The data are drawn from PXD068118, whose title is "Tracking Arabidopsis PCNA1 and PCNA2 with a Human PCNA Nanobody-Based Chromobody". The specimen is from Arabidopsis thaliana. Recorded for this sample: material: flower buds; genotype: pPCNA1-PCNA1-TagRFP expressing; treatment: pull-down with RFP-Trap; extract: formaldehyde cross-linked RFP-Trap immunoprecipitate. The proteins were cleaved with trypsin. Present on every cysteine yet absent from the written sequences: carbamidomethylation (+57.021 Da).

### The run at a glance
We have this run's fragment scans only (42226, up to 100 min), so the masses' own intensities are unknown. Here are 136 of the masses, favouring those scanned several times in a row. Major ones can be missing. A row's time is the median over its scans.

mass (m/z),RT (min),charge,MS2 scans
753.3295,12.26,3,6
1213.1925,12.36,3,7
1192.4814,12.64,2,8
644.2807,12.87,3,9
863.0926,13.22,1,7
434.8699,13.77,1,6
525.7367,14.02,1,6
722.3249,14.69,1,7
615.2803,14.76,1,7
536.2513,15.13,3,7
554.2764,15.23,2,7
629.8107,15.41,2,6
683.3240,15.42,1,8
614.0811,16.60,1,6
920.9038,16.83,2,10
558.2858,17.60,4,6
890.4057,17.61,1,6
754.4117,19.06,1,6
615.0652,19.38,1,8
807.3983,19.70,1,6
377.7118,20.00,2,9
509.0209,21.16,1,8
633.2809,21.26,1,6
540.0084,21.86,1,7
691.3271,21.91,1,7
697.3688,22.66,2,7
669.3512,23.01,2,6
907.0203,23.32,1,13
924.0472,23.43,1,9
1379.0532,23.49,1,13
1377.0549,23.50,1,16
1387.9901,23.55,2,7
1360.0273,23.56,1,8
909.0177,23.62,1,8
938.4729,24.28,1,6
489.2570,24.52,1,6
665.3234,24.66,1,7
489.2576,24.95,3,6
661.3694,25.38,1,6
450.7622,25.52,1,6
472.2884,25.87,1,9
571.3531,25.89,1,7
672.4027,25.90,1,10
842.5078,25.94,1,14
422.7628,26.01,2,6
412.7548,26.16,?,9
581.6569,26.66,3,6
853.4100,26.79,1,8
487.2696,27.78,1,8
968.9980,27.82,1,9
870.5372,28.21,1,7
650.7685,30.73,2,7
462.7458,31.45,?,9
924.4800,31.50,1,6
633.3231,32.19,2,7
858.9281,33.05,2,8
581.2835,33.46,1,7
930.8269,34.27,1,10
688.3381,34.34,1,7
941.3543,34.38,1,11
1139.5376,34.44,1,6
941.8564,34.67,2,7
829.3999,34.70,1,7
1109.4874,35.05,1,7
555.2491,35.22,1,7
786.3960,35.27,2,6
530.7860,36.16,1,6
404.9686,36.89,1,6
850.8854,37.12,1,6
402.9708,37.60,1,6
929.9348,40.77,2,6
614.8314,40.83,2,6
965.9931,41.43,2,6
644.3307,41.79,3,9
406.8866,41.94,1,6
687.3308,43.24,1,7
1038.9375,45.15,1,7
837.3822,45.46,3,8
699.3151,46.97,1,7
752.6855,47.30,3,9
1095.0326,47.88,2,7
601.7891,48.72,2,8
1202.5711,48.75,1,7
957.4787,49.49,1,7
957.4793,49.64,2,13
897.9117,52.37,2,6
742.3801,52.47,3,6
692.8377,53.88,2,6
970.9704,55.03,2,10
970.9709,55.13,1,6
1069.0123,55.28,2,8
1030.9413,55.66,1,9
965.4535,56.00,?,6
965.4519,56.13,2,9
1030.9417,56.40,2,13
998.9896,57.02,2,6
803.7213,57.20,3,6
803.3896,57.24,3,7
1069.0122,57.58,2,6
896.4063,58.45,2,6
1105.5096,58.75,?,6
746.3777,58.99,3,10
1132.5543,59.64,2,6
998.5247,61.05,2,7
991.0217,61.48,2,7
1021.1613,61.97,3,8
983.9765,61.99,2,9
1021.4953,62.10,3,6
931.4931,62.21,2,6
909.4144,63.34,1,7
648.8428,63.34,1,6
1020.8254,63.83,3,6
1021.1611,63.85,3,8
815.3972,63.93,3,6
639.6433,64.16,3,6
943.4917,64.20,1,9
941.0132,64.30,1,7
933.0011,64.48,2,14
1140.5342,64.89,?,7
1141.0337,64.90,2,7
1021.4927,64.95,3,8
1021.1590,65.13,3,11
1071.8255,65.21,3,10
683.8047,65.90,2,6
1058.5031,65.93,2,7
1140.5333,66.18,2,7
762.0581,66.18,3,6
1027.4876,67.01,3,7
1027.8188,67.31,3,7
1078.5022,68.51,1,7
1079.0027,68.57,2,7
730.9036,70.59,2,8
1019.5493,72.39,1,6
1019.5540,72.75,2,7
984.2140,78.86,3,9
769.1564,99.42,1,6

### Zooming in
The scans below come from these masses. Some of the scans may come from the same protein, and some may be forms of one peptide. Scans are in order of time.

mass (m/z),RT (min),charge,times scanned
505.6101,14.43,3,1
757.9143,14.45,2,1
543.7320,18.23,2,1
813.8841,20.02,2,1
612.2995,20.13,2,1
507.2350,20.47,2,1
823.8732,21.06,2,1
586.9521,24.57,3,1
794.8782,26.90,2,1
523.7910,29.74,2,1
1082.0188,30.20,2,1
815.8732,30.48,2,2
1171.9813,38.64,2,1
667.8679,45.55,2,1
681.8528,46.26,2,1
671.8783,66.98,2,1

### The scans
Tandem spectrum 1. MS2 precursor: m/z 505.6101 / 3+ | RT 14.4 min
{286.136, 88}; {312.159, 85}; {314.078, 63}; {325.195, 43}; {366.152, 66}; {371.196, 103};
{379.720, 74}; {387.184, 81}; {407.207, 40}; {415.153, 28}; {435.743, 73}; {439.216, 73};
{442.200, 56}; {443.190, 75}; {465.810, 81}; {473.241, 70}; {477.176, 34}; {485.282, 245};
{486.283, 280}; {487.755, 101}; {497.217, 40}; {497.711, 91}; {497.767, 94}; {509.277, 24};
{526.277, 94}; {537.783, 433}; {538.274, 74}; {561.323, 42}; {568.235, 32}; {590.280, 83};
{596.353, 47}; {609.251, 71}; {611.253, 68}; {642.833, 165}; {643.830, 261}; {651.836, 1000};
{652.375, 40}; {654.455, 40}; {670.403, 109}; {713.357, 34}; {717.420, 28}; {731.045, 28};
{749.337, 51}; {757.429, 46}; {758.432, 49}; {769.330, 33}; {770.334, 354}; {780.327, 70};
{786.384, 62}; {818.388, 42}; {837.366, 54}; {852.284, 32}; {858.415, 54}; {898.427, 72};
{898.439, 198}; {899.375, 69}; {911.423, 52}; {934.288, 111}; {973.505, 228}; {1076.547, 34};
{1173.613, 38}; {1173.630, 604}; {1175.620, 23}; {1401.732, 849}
Matches: {"IVEVTSESGKPVNR": "99%"}
Protein: hypothetical protein (AT9943_LOCUS18402, A0A7G2F7C9)
Marked peaks:
{286.136, 88} [?]; {312.159, 85} [?]; {314.078, 63} [?]; {325.195, 43} [?]; {366.152, 66} [?]; {371.196, 103} [?];
{379.720, 74} [?]; {387.184, 81} [?]; {407.207, 40} [?]; {415.153, 28} [?]; {435.743, 73} [?]; {439.216, 73} [?];
{442.200, 56} [?]; {443.190, 75} [?]; {465.810, 81} [?]; {473.241, 70} [?]; {477.176, 34} [?]; {485.282, 245} [y4];
{486.283, 280} [?]; {487.755, 101} [?]; {497.217, 40} [?]; {497.711, 91} [?]; {497.767, 94} [?]; {509.277, 24} [?];
{526.277, 94} [?]; {537.783, 433} [y10^2+]; {538.274, 74} [?]; {561.323, 42} [?]; {568.235, 32} [?]; {590.280, 83} [?];
{596.353, 47} [y5-NH3]; {609.251, 71} [?]; {611.253, 68} [?]; {642.833, 165} [y12-H2O^2+]; {643.830, 261} [?]; {651.836, 1000} [y12^2+];
{652.375, 40} [?]; {654.455, 40} [?]; {670.403, 109} [y6]; {713.357, 34} [?]; {717.420, 28} [?]; {731.045, 28} [?];
{749.337, 51} [?]; {757.429, 46} [y7]; {758.432, 49} [?]; {769.330, 33} [?]; {770.334, 354} [?]; {780.327, 70} [?];
{786.384, 62} [?]; {818.388, 42} [?]; {837.366, 54} [?]; {852.284, 32} [?]; {858.415, 54} [?]; {898.427, 72} [?];
{898.439, 198} [?]; {899.375, 69} [?]; {911.423, 52} [?]; {934.288, 111} [?]; {973.505, 228} [y9]; {1076.547, 34} [?];
{1173.613, 38} [?]; {1173.630, 604} [y11]; {1175.620, 23} [?]; {1401.732, 849} [y13]

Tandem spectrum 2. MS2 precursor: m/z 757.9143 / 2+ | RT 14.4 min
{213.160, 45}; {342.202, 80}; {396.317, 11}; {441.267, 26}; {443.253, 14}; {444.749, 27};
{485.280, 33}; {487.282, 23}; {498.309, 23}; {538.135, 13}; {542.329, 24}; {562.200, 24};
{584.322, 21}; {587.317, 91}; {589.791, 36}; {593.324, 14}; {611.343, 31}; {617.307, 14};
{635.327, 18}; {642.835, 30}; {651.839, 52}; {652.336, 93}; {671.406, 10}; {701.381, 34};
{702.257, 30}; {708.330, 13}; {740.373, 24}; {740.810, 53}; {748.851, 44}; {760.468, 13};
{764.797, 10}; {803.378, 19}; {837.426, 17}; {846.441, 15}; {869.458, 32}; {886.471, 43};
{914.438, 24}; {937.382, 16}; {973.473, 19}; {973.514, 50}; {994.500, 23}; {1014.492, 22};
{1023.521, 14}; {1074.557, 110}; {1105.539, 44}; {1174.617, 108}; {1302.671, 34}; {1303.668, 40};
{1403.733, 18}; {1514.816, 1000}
The same neutral mass as scan 1, at another charge and at about the same time. Shared peaks include that scan's y4, y9 and y12^2+.
Matches: {"IVEVTSESGKPVNR": "99%"}
Protein: hypothetical protein (AT9943_LOCUS18402, A0A7G2F7C9)
Marked peaks:
{213.160, 45} [b2]; {342.202, 80} [b3]; {396.317, 11} [?]; {441.267, 26} [b4]; {443.253, 14} [?]; {444.749, 27} [?];
{485.280, 33} [y4]; {487.282, 23} [?]; {498.309, 23} [?]; {538.135, 13} [?]; {542.329, 24} [b5]; {562.200, 24} [?];
{584.322, 21} [?]; {587.317, 91} [y11^2+]; {589.791, 36} [?]; {593.324, 14} [?]; {611.343, 31} [b6-H2O]; {617.307, 14} [?];
{635.327, 18} [?]; {642.835, 30} [y12-H2O^2+]; {651.839, 52} [y12^2+]; {652.336, 93} [?]; {671.406, 10} [?]; {701.381, 34} [y13^2+];
{702.257, 30} [?]; {708.330, 13} [?]; {740.373, 24} [b7-H2O]; {740.810, 53} [?]; {748.851, 44} [?]; {760.468, 13} [?];
{764.797, 10} [?]; {803.378, 19} [?]; {837.426, 17} [?]; {846.441, 15} [?]; {869.458, 32} [y8-NH3]; {886.471, 43} [y8];
{914.438, 24} [?]; {937.382, 16} [?]; {973.473, 19} [?]; {973.514, 50} [y9]; {994.500, 23} [?]; {1014.492, 22} [?];
{1023.521, 14} [?]; {1074.557, 110} [y10]; {1105.539, 44} [?]; {1174.617, 108} [?]; {1302.671, 34} [y12]; {1303.668, 40} [y12 isotope];
{1403.733, 18} [?]; {1514.816, 1000} [precursor]

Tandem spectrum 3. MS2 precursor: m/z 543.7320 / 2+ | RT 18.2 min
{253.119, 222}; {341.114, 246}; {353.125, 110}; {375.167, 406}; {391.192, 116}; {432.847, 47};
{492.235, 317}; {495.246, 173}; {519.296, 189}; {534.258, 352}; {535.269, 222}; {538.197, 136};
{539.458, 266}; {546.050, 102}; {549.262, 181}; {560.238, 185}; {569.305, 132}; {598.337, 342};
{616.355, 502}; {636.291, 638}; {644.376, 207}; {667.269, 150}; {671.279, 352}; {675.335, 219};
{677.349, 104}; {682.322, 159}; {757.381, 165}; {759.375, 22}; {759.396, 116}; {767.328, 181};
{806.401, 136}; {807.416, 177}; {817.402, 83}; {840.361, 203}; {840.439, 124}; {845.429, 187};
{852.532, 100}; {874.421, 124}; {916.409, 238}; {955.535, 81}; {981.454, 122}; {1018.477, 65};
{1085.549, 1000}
Matches: {"GDFMSGTTDR": "99%"}
Protein: Protein BTR1 (BTR1, Q9LZ82)
Marked peaks:
{253.119, 222} [?]; {341.114, 246} [?]; {353.125, 110} [?]; {375.167, 406} [y7-H2O^2+]; {391.192, 116} [y3]; {432.847, 47} [?];
{492.235, 317} [y4]; {495.246, 173} [?]; {519.296, 189} [?]; {534.258, 352} [?]; {535.269, 222} [?]; {538.197, 136} [b5];
{539.458, 266} [?]; {546.050, 102} [?]; {549.262, 181} [y5]; {560.238, 185} [?]; {569.305, 132} [?]; {598.337, 342} [?];
{616.355, 502} [?]; {636.291, 638} [y6]; {644.376, 207} [?]; {667.269, 150} [?]; {671.279, 352} [?]; {675.335, 219} [?];
{677.349, 104} [?]; {682.322, 159} [?]; {757.381, 165} [?]; {759.375, 22} [?]; {759.396, 116} [?]; {767.328, 181} [y7];
{806.401, 136} [?]; {807.416, 177} [?]; {817.402, 83} [?]; {840.361, 203} [?]; {840.439, 124} [?]; {845.429, 187} [?];
{852.532, 100} [?]; {874.421, 124} [?]; {916.409, 238} [?]; {955.535, 81} [?]; {981.454, 122} [?]; {1018.477, 65} [?];
{1085.549, 1000} [?]

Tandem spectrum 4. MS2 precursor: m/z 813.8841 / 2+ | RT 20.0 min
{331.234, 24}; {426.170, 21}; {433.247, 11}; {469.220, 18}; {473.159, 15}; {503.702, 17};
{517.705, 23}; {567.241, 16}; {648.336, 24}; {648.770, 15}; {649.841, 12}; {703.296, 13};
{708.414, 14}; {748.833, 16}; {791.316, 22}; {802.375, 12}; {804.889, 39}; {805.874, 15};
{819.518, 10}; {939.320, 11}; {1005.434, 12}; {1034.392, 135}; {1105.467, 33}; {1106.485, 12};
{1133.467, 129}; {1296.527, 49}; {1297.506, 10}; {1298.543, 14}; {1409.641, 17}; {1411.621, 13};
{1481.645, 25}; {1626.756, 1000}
Matches: {"[Acetyl]-SSDSSREENVYLAK": "90%"}
Protein: 14-3-3-like protein GF14 upsilon (GRF5, P42645)
Marked peaks:
{331.234, 24} [y3]; {426.170, 21} [?]; {433.247, 11} [?]; {469.220, 18} [?]; {473.159, 15} [?]; {503.702, 17} [?];
{517.705, 23} [b9^2+]; {567.241, 16} [b10^2+]; {648.336, 24} [y11^2+]; {648.770, 15} [b11^2+]; {649.841, 12} [?]; {703.296, 13} [?];
{708.414, 14} [?]; {748.833, 16} [?]; {791.316, 22} [b7]; {802.375, 12} [?]; {804.889, 39} [precursor-H2O^2+]; {805.874, 15} [?];
{819.518, 10} [?]; {939.320, 11} [?]; {1005.434, 12} [?]; {1034.392, 135} [b9]; {1105.467, 33} [?]; {1106.485, 12} [?];
{1133.467, 129} [b10]; {1296.527, 49} [b11]; {1297.506, 10} [?]; {1298.543, 14} [?]; {1409.641, 17} [b12]; {1411.621, 13} [?];
{1481.645, 25} [?]; {1626.756, 1000} [precursor]

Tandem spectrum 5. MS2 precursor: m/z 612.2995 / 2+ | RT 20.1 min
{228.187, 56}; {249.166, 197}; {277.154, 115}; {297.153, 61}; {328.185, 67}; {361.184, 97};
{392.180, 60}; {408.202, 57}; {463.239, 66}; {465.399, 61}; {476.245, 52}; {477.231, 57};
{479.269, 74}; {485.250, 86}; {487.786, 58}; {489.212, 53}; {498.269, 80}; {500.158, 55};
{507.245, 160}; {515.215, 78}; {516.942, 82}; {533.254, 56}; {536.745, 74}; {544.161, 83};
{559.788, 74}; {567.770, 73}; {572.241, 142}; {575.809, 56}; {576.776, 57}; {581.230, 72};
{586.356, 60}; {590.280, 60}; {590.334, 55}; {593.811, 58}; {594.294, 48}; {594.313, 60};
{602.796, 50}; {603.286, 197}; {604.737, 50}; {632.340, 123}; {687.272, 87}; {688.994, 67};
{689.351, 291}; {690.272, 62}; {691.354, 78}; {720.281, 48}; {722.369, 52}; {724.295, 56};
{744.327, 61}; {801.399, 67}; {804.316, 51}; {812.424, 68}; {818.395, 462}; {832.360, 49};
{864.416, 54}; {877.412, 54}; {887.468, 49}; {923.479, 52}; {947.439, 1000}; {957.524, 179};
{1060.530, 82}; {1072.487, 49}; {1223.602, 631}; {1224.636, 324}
Matches: {"YIEEGGLTGER": "99%"}
Protein: T6K12.12 protein (T6K12.12, Q9M8Y2)
Marked peaks:
{228.187, 56} [?]; {249.166, 197} [?]; {277.154, 115} [b2]; {297.153, 61} [?]; {328.185, 67} [?]; {361.184, 97} [y3];
{392.180, 60} [?]; {408.202, 57} [?]; {463.239, 66} [?]; {465.399, 61} [?]; {476.245, 52} [?]; {477.231, 57} [?];
{479.269, 74} [?]; {485.250, 86} [?]; {487.786, 58} [?]; {489.212, 53} [?]; {498.269, 80} [?]; {500.158, 55} [?];
{507.245, 160} [?]; {515.215, 78} [?]; {516.942, 82} [?]; {533.254, 56} [?]; {536.745, 74} [?]; {544.161, 83} [?];
{559.788, 74} [?]; {567.770, 73} [?]; {572.241, 142} [?]; {575.809, 56} [?]; {576.776, 57} [?]; {581.230, 72} [?];
{586.356, 60} [?]; {590.280, 60} [?]; {590.334, 55} [?]; {593.811, 58} [?]; {594.294, 48} [?]; {594.313, 60} [?];
{602.796, 50} [?]; {603.286, 197} [precursor-H2O^2+]; {604.737, 50} [?]; {632.340, 123} [y6]; {687.272, 87} [?]; {688.994, 67} [?];
{689.351, 291} [y7]; {690.272, 62} [?]; {691.354, 78} [?]; {720.281, 48} [?]; {722.369, 52} [?]; {724.295, 56} [?];
{744.327, 61} [?]; {801.399, 67} [?]; {804.316, 51} [?]; {812.424, 68} [?]; {818.395, 462} [y8]; {832.360, 49} [?];
{864.416, 54} [?]; {877.412, 54} [?]; {887.468, 49} [?]; {923.479, 52} [?]; {947.439, 1000} [y9]; {957.524, 179} [?];
{1060.530, 82} [y10]; {1072.487, 49} [?]; {1223.602, 631} [?]; {1224.636, 324} [?]

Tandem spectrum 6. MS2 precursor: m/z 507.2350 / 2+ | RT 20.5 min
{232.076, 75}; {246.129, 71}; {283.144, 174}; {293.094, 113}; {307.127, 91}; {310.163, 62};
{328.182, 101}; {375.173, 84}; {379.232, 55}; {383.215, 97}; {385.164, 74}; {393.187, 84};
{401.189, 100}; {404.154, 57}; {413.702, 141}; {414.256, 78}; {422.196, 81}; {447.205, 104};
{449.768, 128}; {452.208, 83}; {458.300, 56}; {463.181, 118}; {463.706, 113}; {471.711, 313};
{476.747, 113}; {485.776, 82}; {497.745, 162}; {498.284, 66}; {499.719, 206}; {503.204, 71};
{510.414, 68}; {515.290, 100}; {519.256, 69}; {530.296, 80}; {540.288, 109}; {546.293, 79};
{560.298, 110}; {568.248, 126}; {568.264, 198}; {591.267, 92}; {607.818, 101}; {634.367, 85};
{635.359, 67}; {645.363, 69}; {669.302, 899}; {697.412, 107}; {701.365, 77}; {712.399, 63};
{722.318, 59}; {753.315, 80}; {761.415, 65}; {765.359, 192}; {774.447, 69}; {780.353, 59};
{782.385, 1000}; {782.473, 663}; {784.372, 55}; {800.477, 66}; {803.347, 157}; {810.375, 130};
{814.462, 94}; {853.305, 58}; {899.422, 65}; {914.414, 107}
Matches: {"ACITFCNK": "80%"}
Protein: Gibberellin-regulated protein 4 (GASA4, P46690), if the peptide is right
Marked peaks:
{232.076, 75} [b2]; {246.129, 71} [?]; {283.144, 174} [?]; {293.094, 113} [?]; {307.127, 91} [?]; {310.163, 62} [?];
{328.182, 101} [?]; {375.173, 84} [?]; {379.232, 55} [?]; {383.215, 97} [?]; {385.164, 74} [?]; {393.187, 84} [?];
{401.189, 100} [?]; {404.154, 57} [y3-NH3]; {413.702, 141} [?]; {414.256, 78} [?]; {422.196, 81} [?]; {447.205, 104} [?];
{449.768, 128} [?]; {452.208, 83} [?]; {458.300, 56} [?]; {463.181, 118} [?]; {463.706, 113} [?]; {471.711, 313} [y7^2+];
{476.747, 113} [?]; {485.776, 82} [?]; {497.745, 162} [?]; {498.284, 66} [?]; {499.719, 206} [?]; {503.204, 71} [?];
{510.414, 68} [?]; {515.290, 100} [?]; {519.256, 69} [?]; {530.296, 80} [?]; {540.288, 109} [?]; {546.293, 79} [?];
{560.298, 110} [?]; {568.248, 126} [y4]; {568.264, 198} [?]; {591.267, 92} [?]; {607.818, 101} [?]; {634.367, 85} [?];
{635.359, 67} [?]; {645.363, 69} [?]; {669.302, 899} [y5]; {697.412, 107} [?]; {701.365, 77} [?]; {712.399, 63} [?];
{722.318, 59} [?]; {753.315, 80} [b6]; {761.415, 65} [?]; {765.359, 192} [y6-NH3]; {774.447, 69} [?]; {780.353, 59} [?];
{782.385, 1000} [y6]; {782.473, 663} [?]; {784.372, 55} [?]; {800.477, 66} [?]; {803.347, 157} [?]; {810.375, 130} [?];
{814.462, 94} [?]; {853.305, 58} [?]; {899.422, 65} [?]; {914.414, 107} [?]

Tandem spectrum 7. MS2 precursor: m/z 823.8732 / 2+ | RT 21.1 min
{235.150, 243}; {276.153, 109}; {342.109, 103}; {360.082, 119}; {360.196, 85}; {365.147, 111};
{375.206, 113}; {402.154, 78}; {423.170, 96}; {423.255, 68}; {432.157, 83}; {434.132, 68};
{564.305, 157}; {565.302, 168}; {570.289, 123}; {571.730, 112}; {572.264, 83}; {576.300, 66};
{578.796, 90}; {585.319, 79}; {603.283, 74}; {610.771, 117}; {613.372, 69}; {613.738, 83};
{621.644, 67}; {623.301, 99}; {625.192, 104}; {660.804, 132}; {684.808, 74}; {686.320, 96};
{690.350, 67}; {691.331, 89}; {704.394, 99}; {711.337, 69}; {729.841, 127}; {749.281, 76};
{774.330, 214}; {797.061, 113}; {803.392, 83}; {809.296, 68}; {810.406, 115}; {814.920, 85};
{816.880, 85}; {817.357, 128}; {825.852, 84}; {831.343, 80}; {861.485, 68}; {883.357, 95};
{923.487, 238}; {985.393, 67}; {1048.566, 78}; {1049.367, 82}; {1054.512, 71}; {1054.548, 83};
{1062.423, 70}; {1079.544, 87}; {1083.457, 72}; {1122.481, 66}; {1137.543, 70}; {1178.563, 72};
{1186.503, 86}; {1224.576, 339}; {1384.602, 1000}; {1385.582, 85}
Matches: {"VYCN[Deamidated]GELVM[Oxidation]TTGGTK": "95%"}
Protein: Large ribosomal subunit protein bL31c (RPL31, Q9FWS4)
Marked peaks:
{235.150, 243} [?]; {276.153, 109} [?]; {342.109, 103} [?]; {360.082, 119} [?]; {360.196, 85} [int LVM[Oxidation]]; {365.147, 111} [?];
{375.206, 113} [?]; {402.154, 78} [?]; {423.170, 96} [b3]; {423.255, 68} [?]; {432.157, 83} [?]; {434.132, 68} [?];
{564.305, 157} [y6]; {565.302, 168} [?]; {570.289, 123} [?]; {571.730, 112} [?]; {572.264, 83} [?]; {576.300, 66} [?];
{578.796, 90} [?]; {585.319, 79} [?]; {603.283, 74} [?]; {610.771, 117} [?]; {613.372, 69} [?]; {613.738, 83} [?];
{621.644, 67} [?]; {623.301, 99} [?]; {625.192, 104} [?]; {660.804, 132} [?]; {684.808, 74} [?]; {686.320, 96} [?];
{690.350, 67} [?]; {691.331, 89} [?]; {704.394, 99} [?]; {711.337, 69} [y7]; {729.841, 127} [?]; {749.281, 76} [?];
{774.330, 214} [y14^2+]; {797.061, 113} [?]; {803.392, 83} [?]; {809.296, 68} [?]; {810.406, 115} [y8]; {814.920, 85} [?];
{816.880, 85} [?]; {817.357, 128} [?]; {825.852, 84} [?]; {831.343, 80} [?]; {861.485, 68} [?]; {883.357, 95} [?];
{923.487, 238} [y9]; {985.393, 67} [?]; {1048.566, 78} [?]; {1049.367, 82} [?]; {1054.512, 71} [?]; {1054.548, 83} [?];
{1062.423, 70} [?]; {1079.544, 87} [?]; {1083.457, 72} [b9]; {1122.481, 66} [?]; {1137.543, 70} [?]; {1178.563, 72} [?];
{1186.503, 86} [?]; {1224.576, 339} [y12]; {1384.602, 1000} [y13]; {1385.582, 85} [?]

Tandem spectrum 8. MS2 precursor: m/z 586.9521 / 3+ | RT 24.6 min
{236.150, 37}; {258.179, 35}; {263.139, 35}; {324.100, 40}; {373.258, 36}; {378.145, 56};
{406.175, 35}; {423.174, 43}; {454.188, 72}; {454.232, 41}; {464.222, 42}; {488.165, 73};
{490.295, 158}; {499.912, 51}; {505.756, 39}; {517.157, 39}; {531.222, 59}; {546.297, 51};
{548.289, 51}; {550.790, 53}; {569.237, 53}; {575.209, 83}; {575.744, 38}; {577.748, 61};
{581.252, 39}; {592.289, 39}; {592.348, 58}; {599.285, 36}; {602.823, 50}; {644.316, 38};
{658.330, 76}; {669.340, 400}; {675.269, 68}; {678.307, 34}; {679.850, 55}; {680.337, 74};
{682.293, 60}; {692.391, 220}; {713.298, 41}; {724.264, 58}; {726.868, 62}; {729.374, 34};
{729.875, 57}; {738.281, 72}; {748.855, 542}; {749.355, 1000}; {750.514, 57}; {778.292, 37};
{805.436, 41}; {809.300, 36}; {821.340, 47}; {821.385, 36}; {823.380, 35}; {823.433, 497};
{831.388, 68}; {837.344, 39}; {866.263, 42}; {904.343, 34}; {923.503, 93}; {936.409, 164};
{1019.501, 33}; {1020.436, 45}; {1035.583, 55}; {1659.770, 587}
Against scan 7, this peptide measures about 112.10 Da heavier. Shared peaks include scan 7's b3. Moved by the same mass: that scan's y7 to 823.43 (y8 here), y9 to 1035.58 (y10 here).
Matches: {"VYCN[Deamidated]GELVMTTGGTKK": "95%"}
Protein: Large ribosomal subunit protein bL31c (RPL31, Q9FWS4)
Marked peaks:
{236.150, 37} [?]; {258.179, 35} [y2-NH3]; {263.139, 35} [b2]; {324.100, 40} [int YC]; {373.258, 36} [?]; {378.145, 56} [?];
{406.175, 35} [?]; {423.174, 43} [b3]; {454.188, 72} [?]; {454.232, 41} [?]; {464.222, 42} [?]; {488.165, 73} [?];
{490.295, 158} [y5]; {499.912, 51} [?]; {505.756, 39} [?]; {517.157, 39} [?]; {531.222, 59} [?]; {546.297, 51} [?];
{548.289, 51} [?]; {550.790, 53} [?]; {569.237, 53} [?]; {575.209, 83} [?]; {575.744, 38} [?]; {577.748, 61} [?];
{581.252, 39} [?]; {592.289, 39} [?]; {592.348, 58} [?]; {599.285, 36} [?]; {602.823, 50} [y12-NH3^2+]; {644.316, 38} [?];
{658.330, 76} [?]; {669.340, 400} [?]; {675.269, 68} [?]; {678.307, 34} [?]; {679.850, 55} [?]; {680.337, 74} [?];
{682.293, 60} [?]; {692.391, 220} [y7]; {713.298, 41} [?]; {724.264, 58} [b6]; {726.868, 62} [?]; {729.374, 34} [?];
{729.875, 57} [?]; {738.281, 72} [?]; {748.855, 542} [y14^2+]; {749.355, 1000} [?]; {750.514, 57} [?]; {778.292, 37} [?];
{805.436, 41} [?]; {809.300, 36} [?]; {821.340, 47} [?]; {821.385, 36} [y15-H2O^2+]; {823.380, 35} [?]; {823.433, 497} [y8];
{831.388, 68} [?]; {837.344, 39} [b7]; {866.263, 42} [?]; {904.343, 34} [?]; {923.503, 93} [?]; {936.409, 164} [b8];
{1019.501, 33} [?]; {1020.436, 45} [?]; {1035.583, 55} [y10]; {1659.770, 587} [y15]

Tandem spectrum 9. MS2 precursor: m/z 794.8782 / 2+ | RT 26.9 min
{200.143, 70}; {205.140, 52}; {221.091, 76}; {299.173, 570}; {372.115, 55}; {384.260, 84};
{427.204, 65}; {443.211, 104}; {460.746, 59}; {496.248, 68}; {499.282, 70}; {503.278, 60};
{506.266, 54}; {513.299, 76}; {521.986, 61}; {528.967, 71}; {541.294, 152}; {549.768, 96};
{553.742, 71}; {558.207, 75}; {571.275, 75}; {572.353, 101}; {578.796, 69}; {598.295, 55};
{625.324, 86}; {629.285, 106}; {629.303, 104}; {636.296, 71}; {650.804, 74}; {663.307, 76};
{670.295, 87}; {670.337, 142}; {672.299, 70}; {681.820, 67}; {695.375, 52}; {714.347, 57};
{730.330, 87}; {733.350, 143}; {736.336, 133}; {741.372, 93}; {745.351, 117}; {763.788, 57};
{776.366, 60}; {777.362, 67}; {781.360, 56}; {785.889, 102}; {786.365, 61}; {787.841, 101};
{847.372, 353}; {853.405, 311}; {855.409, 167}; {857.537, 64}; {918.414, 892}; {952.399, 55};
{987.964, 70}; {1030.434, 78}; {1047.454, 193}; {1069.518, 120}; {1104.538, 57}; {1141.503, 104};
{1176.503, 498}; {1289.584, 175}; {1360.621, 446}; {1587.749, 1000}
Matches: {"VQALEEANN[Deamidated]DLENK isolated at M+1": "90%"}
Protein: Keratin, type I cytoskeletal 9 (KRT9, P35527, Homo sapiens) (or a close relative), a common contaminant
Marked peaks:
{200.143, 70} [a2]; {205.140, 52} [?]; {221.091, 76} [?]; {299.173, 570} [b3]; {372.115, 55} [?]; {384.260, 84} [?];
{427.204, 65} [?]; {443.211, 104} [int ALEE]; {460.746, 59} [?]; {496.248, 68} [?]; {499.282, 70} [?]; {503.278, 60} [y4];
{506.266, 54} [?]; {513.299, 76} [a5]; {521.986, 61} [?]; {528.967, 71} [?]; {541.294, 152} [b5]; {549.768, 96} [?];
{553.742, 71} [?]; {558.207, 75} [?]; {571.275, 75} [?]; {572.353, 101} [?]; {578.796, 69} [?]; {598.295, 55} [?];
{625.324, 86} [?]; {629.285, 106} [?]; {629.303, 104} [?]; {636.296, 71} [y11-H2O^2+]; {650.804, 74} [?]; {663.307, 76} [?];
{670.295, 87} [?]; {670.337, 142} [b6]; {672.299, 70} [y12-NH3^2+]; {681.820, 67} [?]; {695.375, 52} [?]; {714.347, 57} [?];
{730.330, 87} [?]; {733.350, 143} [?]; {736.336, 133} [y13-NH3^2+]; {741.372, 93} [b7]; {745.351, 117} [?]; {763.788, 57} [?];
{776.366, 60} [?]; {777.362, 67} [?]; {781.360, 56} [?]; {785.889, 102} [?]; {786.365, 61} [?]; {787.841, 101} [?];
{847.372, 353} [y7]; {853.405, 311} [?]; {855.409, 167} [b8]; {857.537, 64} [?]; {918.414, 892} [y8]; {952.399, 55} [?];
{987.964, 70} [?]; {1030.434, 78} [y9-NH3]; {1047.454, 193} [y9]; {1069.518, 120} [?]; {1104.538, 57} [?]; {1141.503, 104} [?];
{1176.503, 498} [y10]; {1289.584, 175} [y11]; {1360.621, 446} [y12]; {1587.749, 1000} [precursor]

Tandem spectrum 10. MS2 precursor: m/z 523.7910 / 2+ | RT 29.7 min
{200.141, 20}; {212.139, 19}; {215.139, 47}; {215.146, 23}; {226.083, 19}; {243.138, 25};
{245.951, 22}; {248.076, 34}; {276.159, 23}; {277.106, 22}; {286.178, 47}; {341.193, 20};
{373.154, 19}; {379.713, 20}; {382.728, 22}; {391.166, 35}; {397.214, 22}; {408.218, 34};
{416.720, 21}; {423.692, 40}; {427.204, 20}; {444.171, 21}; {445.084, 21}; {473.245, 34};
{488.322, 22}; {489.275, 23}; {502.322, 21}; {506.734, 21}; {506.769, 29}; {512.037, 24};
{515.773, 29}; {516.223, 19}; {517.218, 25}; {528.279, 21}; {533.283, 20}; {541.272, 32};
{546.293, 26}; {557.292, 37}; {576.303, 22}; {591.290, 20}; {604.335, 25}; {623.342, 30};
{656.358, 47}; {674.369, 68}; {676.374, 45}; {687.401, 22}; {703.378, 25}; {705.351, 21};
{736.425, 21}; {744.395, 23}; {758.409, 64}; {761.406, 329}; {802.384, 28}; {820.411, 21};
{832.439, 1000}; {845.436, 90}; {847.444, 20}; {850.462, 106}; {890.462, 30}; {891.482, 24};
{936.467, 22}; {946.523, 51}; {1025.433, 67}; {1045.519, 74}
Matches: {"TLASVDALEK": "90%"}
Protein: Pre-mRNA-processing factor 19 homolog 1 (PRP19A, Q94BR4)
Marked peaks:
{200.141, 20} [?]; {212.139, 19} [?]; {215.139, 47} [b2]; {215.146, 23} [?]; {226.083, 19} [?]; {243.138, 25} [?];
{245.951, 22} [?]; {248.076, 34} [?]; {276.159, 23} [y2]; {277.106, 22} [?]; {286.178, 47} [b3]; {341.193, 20} [?];
{373.154, 19} [?]; {379.713, 20} [?]; {382.728, 22} [?]; {391.166, 35} [?]; {397.214, 22} [?]; {408.218, 34} [y8-NH3^2+];
{416.720, 21} [y8^2+]; {423.692, 40} [?]; {427.204, 20} [?]; {444.171, 21} [?]; {445.084, 21} [?]; {473.245, 34} [?];
{488.322, 22} [?]; {489.275, 23} [?]; {502.322, 21} [?]; {506.734, 21} [?]; {506.769, 29} [?]; {512.037, 24} [?];
{515.773, 29} [?]; {516.223, 19} [?]; {517.218, 25} [?]; {528.279, 21} [?]; {533.283, 20} [?]; {541.272, 32} [?];
{546.293, 26} [?]; {557.292, 37} [y5-H2O]; {576.303, 22} [?]; {591.290, 20} [?]; {604.335, 25} [?]; {623.342, 30} [?];
{656.358, 47} [y6-H2O]; {674.369, 68} [y6]; {676.374, 45} [?]; {687.401, 22} [?]; {703.378, 25} [?]; {705.351, 21} [?];
{736.425, 21} [?]; {744.395, 23} [?]; {758.409, 64} [?]; {761.406, 329} [y7]; {802.384, 28} [?]; {820.411, 21} [?];
{832.439, 1000} [y8]; {845.436, 90} [?]; {847.444, 20} [?]; {850.462, 106} [?]; {890.462, 30} [?]; {891.482, 24} [?];
{936.467, 22} [?]; {946.523, 51} [?]; {1025.433, 67} [?]; {1045.519, 74} [?]

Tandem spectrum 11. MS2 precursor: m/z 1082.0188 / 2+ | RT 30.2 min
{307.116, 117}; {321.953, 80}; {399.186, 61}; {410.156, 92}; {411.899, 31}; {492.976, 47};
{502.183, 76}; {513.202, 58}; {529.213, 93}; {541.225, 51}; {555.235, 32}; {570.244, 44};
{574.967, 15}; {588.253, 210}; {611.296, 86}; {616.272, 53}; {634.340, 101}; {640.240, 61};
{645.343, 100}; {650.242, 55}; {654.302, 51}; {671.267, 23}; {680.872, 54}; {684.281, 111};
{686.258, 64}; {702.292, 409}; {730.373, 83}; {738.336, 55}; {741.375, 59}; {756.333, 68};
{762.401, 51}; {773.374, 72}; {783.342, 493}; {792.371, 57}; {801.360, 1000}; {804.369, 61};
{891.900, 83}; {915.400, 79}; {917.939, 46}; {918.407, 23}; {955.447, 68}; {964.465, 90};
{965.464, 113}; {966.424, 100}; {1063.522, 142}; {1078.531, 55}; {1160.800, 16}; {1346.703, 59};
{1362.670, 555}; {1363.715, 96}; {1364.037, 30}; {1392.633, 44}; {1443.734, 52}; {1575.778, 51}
Matches: {"SIEEENVPTTVDSGAADTTVK": "90%"}
Protein: Histone H1.2 (At2g30620, P26569)
Marked peaks:
{307.116, 117} [?]; {321.953, 80} [?]; {399.186, 61} [?]; {410.156, 92} [?]; {411.899, 31} [?]; {492.976, 47} [?];
{502.183, 76} [?]; {513.202, 58} [?]; {529.213, 93} [?]; {541.225, 51} [?]; {555.235, 32} [?]; {570.244, 44} [b5-H2O];
{574.967, 15} [?]; {588.253, 210} [b5]; {611.296, 86} [?]; {616.272, 53} [?]; {634.340, 101} [y6]; {640.240, 61} [?];
{645.343, 100} [?]; {650.242, 55} [?]; {654.302, 51} [?]; {671.267, 23} [?]; {680.872, 54} [?]; {684.281, 111} [b6-H2O];
{686.258, 64} [?]; {702.292, 409} [b6]; {730.373, 83} [?]; {738.336, 55} [?]; {741.375, 59} [?]; {756.333, 68} [?];
{762.401, 51} [y8]; {773.374, 72} [?]; {783.342, 493} [b7-H2O]; {792.371, 57} [?]; {801.360, 1000} [b7]; {804.369, 61} [?];
{891.900, 83} [?]; {915.400, 79} [?]; {917.939, 46} [?]; {918.407, 23} [?]; {955.447, 68} [?]; {964.465, 90} [y10];
{965.464, 113} [?]; {966.424, 100} [?]; {1063.522, 142} [y11]; {1078.531, 55} [?]; {1160.800, 16} [?]; {1346.703, 59} [?];
{1362.670, 555} [y14]; {1363.715, 96} [?]; {1364.037, 30} [?]; {1392.633, 44} [?]; {1443.734, 52} [y15-H2O]; {1575.778, 51} [y16]

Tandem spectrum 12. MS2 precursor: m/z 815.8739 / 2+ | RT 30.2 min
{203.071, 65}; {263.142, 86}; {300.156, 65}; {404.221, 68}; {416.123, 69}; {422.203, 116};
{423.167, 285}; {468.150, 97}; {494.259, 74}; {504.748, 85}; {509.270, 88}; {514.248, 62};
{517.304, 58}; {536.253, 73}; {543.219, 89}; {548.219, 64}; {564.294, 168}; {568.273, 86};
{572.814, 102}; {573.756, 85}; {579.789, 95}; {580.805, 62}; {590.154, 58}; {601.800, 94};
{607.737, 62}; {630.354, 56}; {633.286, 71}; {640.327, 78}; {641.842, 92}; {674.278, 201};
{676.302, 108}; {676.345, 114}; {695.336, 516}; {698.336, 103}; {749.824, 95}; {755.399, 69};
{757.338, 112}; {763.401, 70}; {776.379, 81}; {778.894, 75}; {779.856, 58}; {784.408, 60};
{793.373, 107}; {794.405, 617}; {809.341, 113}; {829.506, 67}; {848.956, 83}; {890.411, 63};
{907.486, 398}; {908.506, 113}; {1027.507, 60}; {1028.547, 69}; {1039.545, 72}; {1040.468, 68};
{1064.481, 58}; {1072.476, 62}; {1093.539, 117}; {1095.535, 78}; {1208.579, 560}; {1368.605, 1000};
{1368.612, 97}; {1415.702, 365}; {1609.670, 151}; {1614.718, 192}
Relative to scan 7, the neutral mass is about 16.00 Da lighter. Recurring here: scan 7's b3 and y6. Moved by the same mass: scan 7's y7 to 695.34, y8 to 794.41, y9 to 907.49, y12 to 1208.58, y13 to 1368.61.
Matches: {"VYCN[Deamidated]GELVMTTGGTK": "99%"}
Protein: Large ribosomal subunit protein bL31c (RPL31, Q9FWS4)
Marked peaks:
{203.071, 65} [?]; {263.142, 86} [?]; {300.156, 65} [int GEL]; {404.221, 68} [?]; {416.123, 69} [?]; {422.203, 116} [?];
{423.167, 285} [b3]; {468.150, 97} [?]; {494.259, 74} [?]; {504.748, 85} [?]; {509.270, 88} [?]; {514.248, 62} [?];
{517.304, 58} [?]; {536.253, 73} [?]; {543.219, 89} [?]; {548.219, 64} [?]; {564.294, 168} [y6]; {568.273, 86} [?];
{572.814, 102} [?]; {573.756, 85} [?]; {579.789, 95} [?]; {580.805, 62} [?]; {590.154, 58} [?]; {601.800, 94} [?];
{607.737, 62} [?]; {630.354, 56} [?]; {633.286, 71} [?]; {640.327, 78} [?]; {641.842, 92} [?]; {674.278, 201} [?];
{676.302, 108} [y13-NH3^2+]; {676.345, 114} [?]; {695.336, 516} [y7]; {698.336, 103} [?]; {749.824, 95} [?]; {755.399, 69} [?];
{757.338, 112} [y14-H2O^2+]; {763.401, 70} [?]; {776.379, 81} [?]; {778.894, 75} [?]; {779.856, 58} [?]; {784.408, 60} [?];
{793.373, 107} [?]; {794.405, 617} [y8]; {809.341, 113} [?]; {829.506, 67} [?]; {848.956, 83} [?]; {890.411, 63} [?];
{907.486, 398} [y9]; {908.506, 113} [?]; {1027.507, 60} [?]; {1028.547, 69} [?]; {1039.545, 72} [?]; {1040.468, 68} [?];
{1064.481, 58} [?]; {1072.476, 62} [?]; {1093.539, 117} [y11]; {1095.535, 78} [?]; {1208.579, 560} [y12]; {1368.605, 1000} [?];
{1368.612, 97} [y13]; {1415.702, 365} [?]; {1609.670, 151} [?]; {1614.718, 192} [?]

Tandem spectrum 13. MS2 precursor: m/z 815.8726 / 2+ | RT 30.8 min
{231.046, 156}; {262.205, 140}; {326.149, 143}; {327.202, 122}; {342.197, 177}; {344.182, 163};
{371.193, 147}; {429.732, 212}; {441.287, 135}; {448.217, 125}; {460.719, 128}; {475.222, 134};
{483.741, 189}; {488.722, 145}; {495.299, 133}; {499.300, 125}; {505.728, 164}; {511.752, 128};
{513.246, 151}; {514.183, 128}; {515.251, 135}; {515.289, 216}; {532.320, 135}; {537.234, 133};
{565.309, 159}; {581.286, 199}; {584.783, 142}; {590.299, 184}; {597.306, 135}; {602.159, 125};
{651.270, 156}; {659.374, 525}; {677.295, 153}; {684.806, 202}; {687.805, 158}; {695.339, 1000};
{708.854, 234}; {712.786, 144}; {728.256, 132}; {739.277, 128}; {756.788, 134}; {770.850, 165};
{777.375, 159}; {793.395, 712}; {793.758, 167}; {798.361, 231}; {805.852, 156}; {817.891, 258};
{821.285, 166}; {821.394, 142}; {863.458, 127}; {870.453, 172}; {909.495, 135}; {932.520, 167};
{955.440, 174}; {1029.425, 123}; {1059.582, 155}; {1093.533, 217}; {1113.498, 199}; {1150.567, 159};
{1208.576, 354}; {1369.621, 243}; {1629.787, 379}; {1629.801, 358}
Matches: {"VYCN[Deamidated]GELVMTTGGTK": "50%"}
Protein: Large ribosomal subunit protein bL31c (RPL31, Q9FWS4), if the peptide is right
Marked peaks:
{231.046, 156} [?]; {262.205, 140} [?]; {326.149, 143} [?]; {327.202, 122} [?]; {342.197, 177} [?]; {344.182, 163} [?];
{371.193, 147} [?]; {429.732, 212} [?]; {441.287, 135} [?]; {448.217, 125} [?]; {460.719, 128} [?]; {475.222, 134} [?];
{483.741, 189} [?]; {488.722, 145} [?]; {495.299, 133} [?]; {499.300, 125} [?]; {505.728, 164} [?]; {511.752, 128} [?];
{513.246, 151} [?]; {514.183, 128} [?]; {515.251, 135} [?]; {515.289, 216} [?]; {532.320, 135} [?]; {537.234, 133} [?];
{565.309, 159} [?]; {581.286, 199} [?]; {584.783, 142} [?]; {590.299, 184} [?]; {597.306, 135} [?]; {602.159, 125} [?];
{651.270, 156} [?]; {659.374, 525} [?]; {677.295, 153} [?]; {684.806, 202} [y13^2+]; {687.805, 158} [?]; {695.339, 1000} [y7];
{708.854, 234} [?]; {712.786, 144} [?]; {728.256, 132} [?]; {739.277, 128} [?]; {756.788, 134} [?]; {770.850, 165} [?];
{777.375, 159} [y8-NH3]; {793.395, 712} [?]; {793.758, 167} [?]; {798.361, 231} [?]; {805.852, 156} [?]; {817.891, 258} [?];
{821.285, 166} [?]; {821.394, 142} [?]; {863.458, 127} [?]; {870.453, 172} [?]; {909.495, 135} [?]; {932.520, 167} [?];
{955.440, 174} [?]; {1029.425, 123} [?]; {1059.582, 155} [?]; {1093.533, 217} [?]; {1113.498, 199} [?]; {1150.567, 159} [?];
{1208.576, 354} [y12]; {1369.621, 243} [?]; {1629.787, 379} [?]; {1629.801, 358} [?]

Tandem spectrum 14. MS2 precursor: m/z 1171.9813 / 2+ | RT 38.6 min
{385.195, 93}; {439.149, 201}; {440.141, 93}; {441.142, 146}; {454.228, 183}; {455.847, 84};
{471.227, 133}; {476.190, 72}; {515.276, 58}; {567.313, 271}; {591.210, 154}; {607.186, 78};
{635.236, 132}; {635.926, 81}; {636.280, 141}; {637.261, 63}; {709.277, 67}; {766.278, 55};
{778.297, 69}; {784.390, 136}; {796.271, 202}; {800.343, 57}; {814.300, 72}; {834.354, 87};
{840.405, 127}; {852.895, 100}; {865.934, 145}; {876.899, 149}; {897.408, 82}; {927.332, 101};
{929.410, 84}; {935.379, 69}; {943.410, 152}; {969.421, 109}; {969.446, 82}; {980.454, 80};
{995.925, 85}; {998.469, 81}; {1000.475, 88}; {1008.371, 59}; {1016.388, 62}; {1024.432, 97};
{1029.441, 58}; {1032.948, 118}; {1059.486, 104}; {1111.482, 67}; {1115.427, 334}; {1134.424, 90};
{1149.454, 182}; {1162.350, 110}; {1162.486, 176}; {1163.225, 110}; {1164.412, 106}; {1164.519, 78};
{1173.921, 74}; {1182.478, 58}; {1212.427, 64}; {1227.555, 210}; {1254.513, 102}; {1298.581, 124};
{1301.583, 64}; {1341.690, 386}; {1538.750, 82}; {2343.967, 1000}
Matches: {"FMCQGGDFTAGN[Deamidated]GTGGESIYGSK isolated at M+1": "90%"}
Protein: Peptidyl-prolyl cis-trans isomerase CYP18-3 (CYP18-3, P34790) (or a close relative)
Marked peaks:
{385.195, 93} [?]; {439.149, 201} [b3]; {440.141, 93} [?]; {441.142, 146} [?]; {454.228, 183} [y4]; {455.847, 84} [?];
{471.227, 133} [?]; {476.190, 72} [?]; {515.276, 58} [?]; {567.313, 271} [y5]; {591.210, 154} [?]; {607.186, 78} [?];
{635.236, 132} [?]; {635.926, 81} [?]; {636.280, 141} [?]; {637.261, 63} [?]; {709.277, 67} [?]; {766.278, 55} [?];
{778.297, 69} [?]; {784.390, 136} [?]; {796.271, 202} [b7]; {800.343, 57} [?]; {814.300, 72} [?]; {834.354, 87} [?];
{840.405, 127} [y8]; {852.895, 100} [?]; {865.934, 145} [?]; {876.899, 149} [?]; {897.408, 82} [?]; {927.332, 101} [?];
{929.410, 84} [?]; {935.379, 69} [?]; {943.410, 152} [y20-H2O^2+]; {969.421, 109} [?]; {969.446, 82} [?]; {980.454, 80} [y10-H2O];
{995.925, 85} [?]; {998.469, 81} [y10]; {1000.475, 88} [?]; {1008.371, 59} [?]; {1016.388, 62} [?]; {1024.432, 97} [?];
{1029.441, 58} [?]; {1032.948, 118} [?]; {1059.486, 104} [?]; {1111.482, 67} [?]; {1115.427, 334} [b10]; {1134.424, 90} [?];
{1149.454, 182} [?]; {1162.350, 110} [?]; {1162.486, 176} [precursor-H2O^2+]; {1163.225, 110} [?]; {1164.412, 106} [?]; {1164.519, 78} [?];
{1173.921, 74} [?]; {1182.478, 58} [?]; {1212.427, 64} [?]; {1227.555, 210} [y13]; {1254.513, 102} [?]; {1298.581, 124} [y14];
{1301.583, 64} [?]; {1341.690, 386} [?]; {1538.750, 82} [?]; {2343.967, 1000} [?]

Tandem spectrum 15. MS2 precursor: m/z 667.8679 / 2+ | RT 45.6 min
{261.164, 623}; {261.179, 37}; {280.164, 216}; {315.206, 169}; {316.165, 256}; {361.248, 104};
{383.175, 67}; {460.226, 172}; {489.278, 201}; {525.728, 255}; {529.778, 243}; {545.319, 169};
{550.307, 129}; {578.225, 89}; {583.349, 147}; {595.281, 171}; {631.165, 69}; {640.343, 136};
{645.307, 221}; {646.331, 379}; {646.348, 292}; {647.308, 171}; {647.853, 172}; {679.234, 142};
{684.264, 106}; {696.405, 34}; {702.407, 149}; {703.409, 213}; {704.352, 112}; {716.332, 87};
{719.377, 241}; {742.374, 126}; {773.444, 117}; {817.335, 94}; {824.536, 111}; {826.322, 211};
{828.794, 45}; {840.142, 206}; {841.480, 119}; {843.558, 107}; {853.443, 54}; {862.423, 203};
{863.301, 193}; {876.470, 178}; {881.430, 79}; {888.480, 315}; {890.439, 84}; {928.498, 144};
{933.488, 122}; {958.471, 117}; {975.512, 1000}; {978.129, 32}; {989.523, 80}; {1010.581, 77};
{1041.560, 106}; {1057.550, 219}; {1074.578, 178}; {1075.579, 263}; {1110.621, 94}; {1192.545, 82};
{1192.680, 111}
Matches: {"FLVSN[Deamidated]AAAGSVIGK": "85%"}
Protein: Protein BTR1 (BTR1, Q9LZ82)
Marked peaks:
{261.164, 623} [b2]; {261.179, 37} [?]; {280.164, 216} [?]; {315.206, 169} [?]; {316.165, 256} [?]; {361.248, 104} [?];
{383.175, 67} [?]; {460.226, 172} [?]; {489.278, 201} [?]; {525.728, 255} [?]; {529.778, 243} [?]; {545.319, 169} [?];
{550.307, 129} [?]; {578.225, 89} [?]; {583.349, 147} [?]; {595.281, 171} [?]; {631.165, 69} [?]; {640.343, 136} [?];
{645.307, 221} [?]; {646.331, 379} [?]; {646.348, 292} [?]; {647.308, 171} [?]; {647.853, 172} [?]; {679.234, 142} [?];
{684.264, 106} [?]; {696.405, 34} [?]; {702.407, 149} [y8]; {703.409, 213} [?]; {704.352, 112} [b7]; {716.332, 87} [?];
{719.377, 241} [?]; {742.374, 126} [?]; {773.444, 117} [y9]; {817.335, 94} [?]; {824.536, 111} [?]; {826.322, 211} [?];
{828.794, 45} [?]; {840.142, 206} [?]; {841.480, 119} [?]; {843.558, 107} [?]; {853.443, 54} [?]; {862.423, 203} [?];
{863.301, 193} [?]; {876.470, 178} [?]; {881.430, 79} [?]; {888.480, 315} [y10]; {890.439, 84} [?]; {928.498, 144} [?];
{933.488, 122} [?]; {958.471, 117} [y11-NH3]; {975.512, 1000} [y11]; {978.129, 32} [?]; {989.523, 80} [?]; {1010.581, 77} [?];
{1041.560, 106} [?]; {1057.550, 219} [y12-NH3]; {1074.578, 178} [y12]; {1075.579, 263} [?]; {1110.621, 94} [?]; {1192.545, 82} [?];
{1192.680, 111} [?]

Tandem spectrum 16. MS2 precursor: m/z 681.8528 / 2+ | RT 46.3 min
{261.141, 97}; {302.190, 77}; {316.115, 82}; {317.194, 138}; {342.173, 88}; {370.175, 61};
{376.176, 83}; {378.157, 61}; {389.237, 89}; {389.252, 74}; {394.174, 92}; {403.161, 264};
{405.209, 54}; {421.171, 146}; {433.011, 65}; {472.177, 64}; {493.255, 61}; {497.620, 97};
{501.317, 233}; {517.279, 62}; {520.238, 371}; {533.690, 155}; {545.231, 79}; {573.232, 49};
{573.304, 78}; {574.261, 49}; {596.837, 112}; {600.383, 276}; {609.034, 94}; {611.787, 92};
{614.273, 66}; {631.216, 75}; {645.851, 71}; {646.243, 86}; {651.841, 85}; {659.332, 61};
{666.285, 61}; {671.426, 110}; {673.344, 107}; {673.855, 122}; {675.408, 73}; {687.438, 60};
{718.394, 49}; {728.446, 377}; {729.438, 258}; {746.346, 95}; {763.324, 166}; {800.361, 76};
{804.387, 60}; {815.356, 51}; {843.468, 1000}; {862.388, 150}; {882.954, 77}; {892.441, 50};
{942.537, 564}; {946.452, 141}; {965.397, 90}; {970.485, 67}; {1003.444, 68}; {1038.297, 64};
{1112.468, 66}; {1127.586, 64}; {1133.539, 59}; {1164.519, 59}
Matches: {"GDTFVDGAVIAAAR": "99%"}
Protein: Protein PLASTID TRANSCRIPTIONALLY ACTIVE 14 (PTAC14, Q84JF5)
Marked peaks:
{261.141, 97} [?]; {302.190, 77} [?]; {316.115, 82} [?]; {317.194, 138} [y3]; {342.173, 88} [?]; {370.175, 61} [?];
{376.176, 83} [?]; {378.157, 61} [?]; {389.237, 89} [?]; {389.252, 74} [?]; {394.174, 92} [?]; {403.161, 264} [b4-H2O];
{405.209, 54} [?]; {421.171, 146} [b4]; {433.011, 65} [?]; {472.177, 64} [?]; {493.255, 61} [?]; {497.620, 97} [?];
{501.317, 233} [y5]; {517.279, 62} [?]; {520.238, 371} [b5]; {533.690, 155} [?]; {545.231, 79} [?]; {573.232, 49} [?];
{573.304, 78} [?]; {574.261, 49} [?]; {596.837, 112} [?]; {600.383, 276} [y6]; {609.034, 94} [?]; {611.787, 92} [?];
{614.273, 66} [?]; {631.216, 75} [?]; {645.851, 71} [?]; {646.243, 86} [?]; {651.841, 85} [?]; {659.332, 61} [?];
{666.285, 61} [?]; {671.426, 110} [y7]; {673.344, 107} [precursor-NH3^2+]; {673.855, 122} [?]; {675.408, 73} [?]; {687.438, 60} [?];
{718.394, 49} [?]; {728.446, 377} [y8]; {729.438, 258} [?]; {746.346, 95} [?]; {763.324, 166} [b8]; {800.361, 76} [?];
{804.387, 60} [?]; {815.356, 51} [?]; {843.468, 1000} [y9]; {862.388, 150} [b9]; {882.954, 77} [?]; {892.441, 50} [?];
{942.537, 564} [y10]; {946.452, 141} [?]; {965.397, 90} [?]; {970.485, 67} [?]; {1003.444, 68} [?]; {1038.297, 64} [?];
{1112.468, 66} [?]; {1127.586, 64} [?]; {1133.539, 59} [?]; {1164.519, 59} [?]

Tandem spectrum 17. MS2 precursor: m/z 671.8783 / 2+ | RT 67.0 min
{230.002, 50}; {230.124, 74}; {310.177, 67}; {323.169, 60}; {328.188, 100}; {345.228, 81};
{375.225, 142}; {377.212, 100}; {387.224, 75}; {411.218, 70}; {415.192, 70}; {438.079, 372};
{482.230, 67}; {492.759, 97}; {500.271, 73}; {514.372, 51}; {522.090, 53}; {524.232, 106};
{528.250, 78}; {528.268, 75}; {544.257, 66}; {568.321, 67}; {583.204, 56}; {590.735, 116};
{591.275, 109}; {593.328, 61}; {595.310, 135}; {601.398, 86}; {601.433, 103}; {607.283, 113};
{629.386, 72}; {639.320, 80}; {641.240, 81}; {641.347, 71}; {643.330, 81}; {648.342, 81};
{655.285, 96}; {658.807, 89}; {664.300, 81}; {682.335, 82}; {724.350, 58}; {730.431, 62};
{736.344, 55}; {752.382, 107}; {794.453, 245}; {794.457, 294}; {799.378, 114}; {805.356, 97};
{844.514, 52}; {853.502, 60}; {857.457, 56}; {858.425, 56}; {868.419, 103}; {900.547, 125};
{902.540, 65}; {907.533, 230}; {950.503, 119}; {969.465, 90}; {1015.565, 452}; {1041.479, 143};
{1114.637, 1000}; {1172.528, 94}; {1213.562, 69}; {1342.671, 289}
Matches: {"EVVN[Deamidated]GLELILDK": "99%"}
Protein: Protein BTR1 (BTR1, Q9LZ82)
Marked peaks:
{230.002, 50} [?]; {230.124, 74} [?]; {310.177, 67} [b3-H2O]; {323.169, 60} [?]; {328.188, 100} [b3]; {345.228, 81} [?];
{375.225, 142} [y3]; {377.212, 100} [?]; {387.224, 75} [?]; {411.218, 70} [?]; {415.192, 70} [?]; {438.079, 372} [?];
{482.230, 67} [b5-H2O]; {492.759, 97} [?]; {500.271, 73} [?]; {514.372, 51} [?]; {522.090, 53} [?]; {524.232, 106} [?];
{528.250, 78} [?]; {528.268, 75} [?]; {544.257, 66} [?]; {568.321, 67} [?]; {583.204, 56} [?]; {590.735, 116} [?];
{591.275, 109} [?]; {593.328, 61} [?]; {595.310, 135} [b6-H2O]; {601.398, 86} [y5]; {601.433, 103} [?]; {607.283, 113} [?];
{629.386, 72} [?]; {639.320, 80} [?]; {641.240, 81} [?]; {641.347, 71} [?]; {643.330, 81} [?]; {648.342, 81} [?];
{655.285, 96} [?]; {658.807, 89} [?]; {664.300, 81} [?]; {682.335, 82} [?]; {724.350, 58} [b7-H2O]; {730.431, 62} [y6];
{736.344, 55} [?]; {752.382, 107} [?]; {794.453, 245} [?]; {794.457, 294} [?]; {799.378, 114} [?]; {805.356, 97} [?];
{844.514, 52} [?]; {853.502, 60} [?]; {857.457, 56} [?]; {858.425, 56} [?]; {868.419, 103} [?]; {900.547, 125} [y8];
{902.540, 65} [?]; {907.533, 230} [?]; {950.503, 119} [b9-H2O]; {969.465, 90} [?]; {1015.565, 452} [y9]; {1041.479, 143} [?];
{1114.637, 1000} [y10]; {1172.528, 94} [?]; {1213.562, 69} [?]; {1342.671, 289} [?]

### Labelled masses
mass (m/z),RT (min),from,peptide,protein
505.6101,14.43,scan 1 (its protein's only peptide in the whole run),IVEVTSESGKPVNR,hypothetical protein (A0A7G2F7C9) (rests on one peptide)
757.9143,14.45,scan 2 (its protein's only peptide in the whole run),IVEVTSESGKPVNR,hypothetical protein (A0A7G2F7C9) (rests on one peptide)
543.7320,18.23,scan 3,GDFMSGTTDR,BTR1
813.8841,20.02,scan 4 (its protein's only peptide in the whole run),[Acetyl]-SSDSSREENVYLAK,GRF5 (rests on one peptide)
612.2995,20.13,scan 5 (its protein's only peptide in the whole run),YIEEGGLTGER,T6K12.12 (rests on one peptide)
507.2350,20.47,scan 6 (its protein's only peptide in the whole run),ACITFCNK (uncertain),"GASA4, if the peptide is right (rests on one peptide)"
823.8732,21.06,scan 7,VYCN[Deamidated]GELVM[Oxidation]TTGGTK,RPL31
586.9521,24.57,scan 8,VYCN[Deamidated]GELVMTTGGTKK,RPL31
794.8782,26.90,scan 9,VQALEEANN[Deamidated]DLENK isolated at M+1,"KRT9 of Homo sapiens (or a close relative), a contaminant"
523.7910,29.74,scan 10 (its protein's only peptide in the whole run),TLASVDALEK,PRP19A (rests on one peptide)
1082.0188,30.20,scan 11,SIEEENVPTTVDSGAADTTVK,At2g30620
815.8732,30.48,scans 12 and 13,VYCN[Deamidated]GELVMTTGGTK,RPL31
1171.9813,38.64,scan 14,FMCQGGDFTAGN[Deamidated]GTGGESIYGSK isolated at M+1,CYP18-3 (or a close relative)
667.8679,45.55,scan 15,FLVSN[Deamidated]AAAGSVIGK,BTR1
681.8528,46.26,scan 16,GDTFVDGAVIAAAR,PTAC14
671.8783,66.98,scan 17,EVVN[Deamidated]GLELILDK,BTR1

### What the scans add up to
- Scans 3, 15 and 17: 3 peptides of Protein BTR1 (BTR1, Q9LZ82). These scans cover residues 39-52, 93-104 and 273-282 of its 313 residues.
- Scans 7, 8 and 12: 2 peptides of Large ribosomal subunit protein bL31c (RPL31, Q9FWS4). These scans cover residues 63-78 of its 144 residues. Scan 13 may belong here too.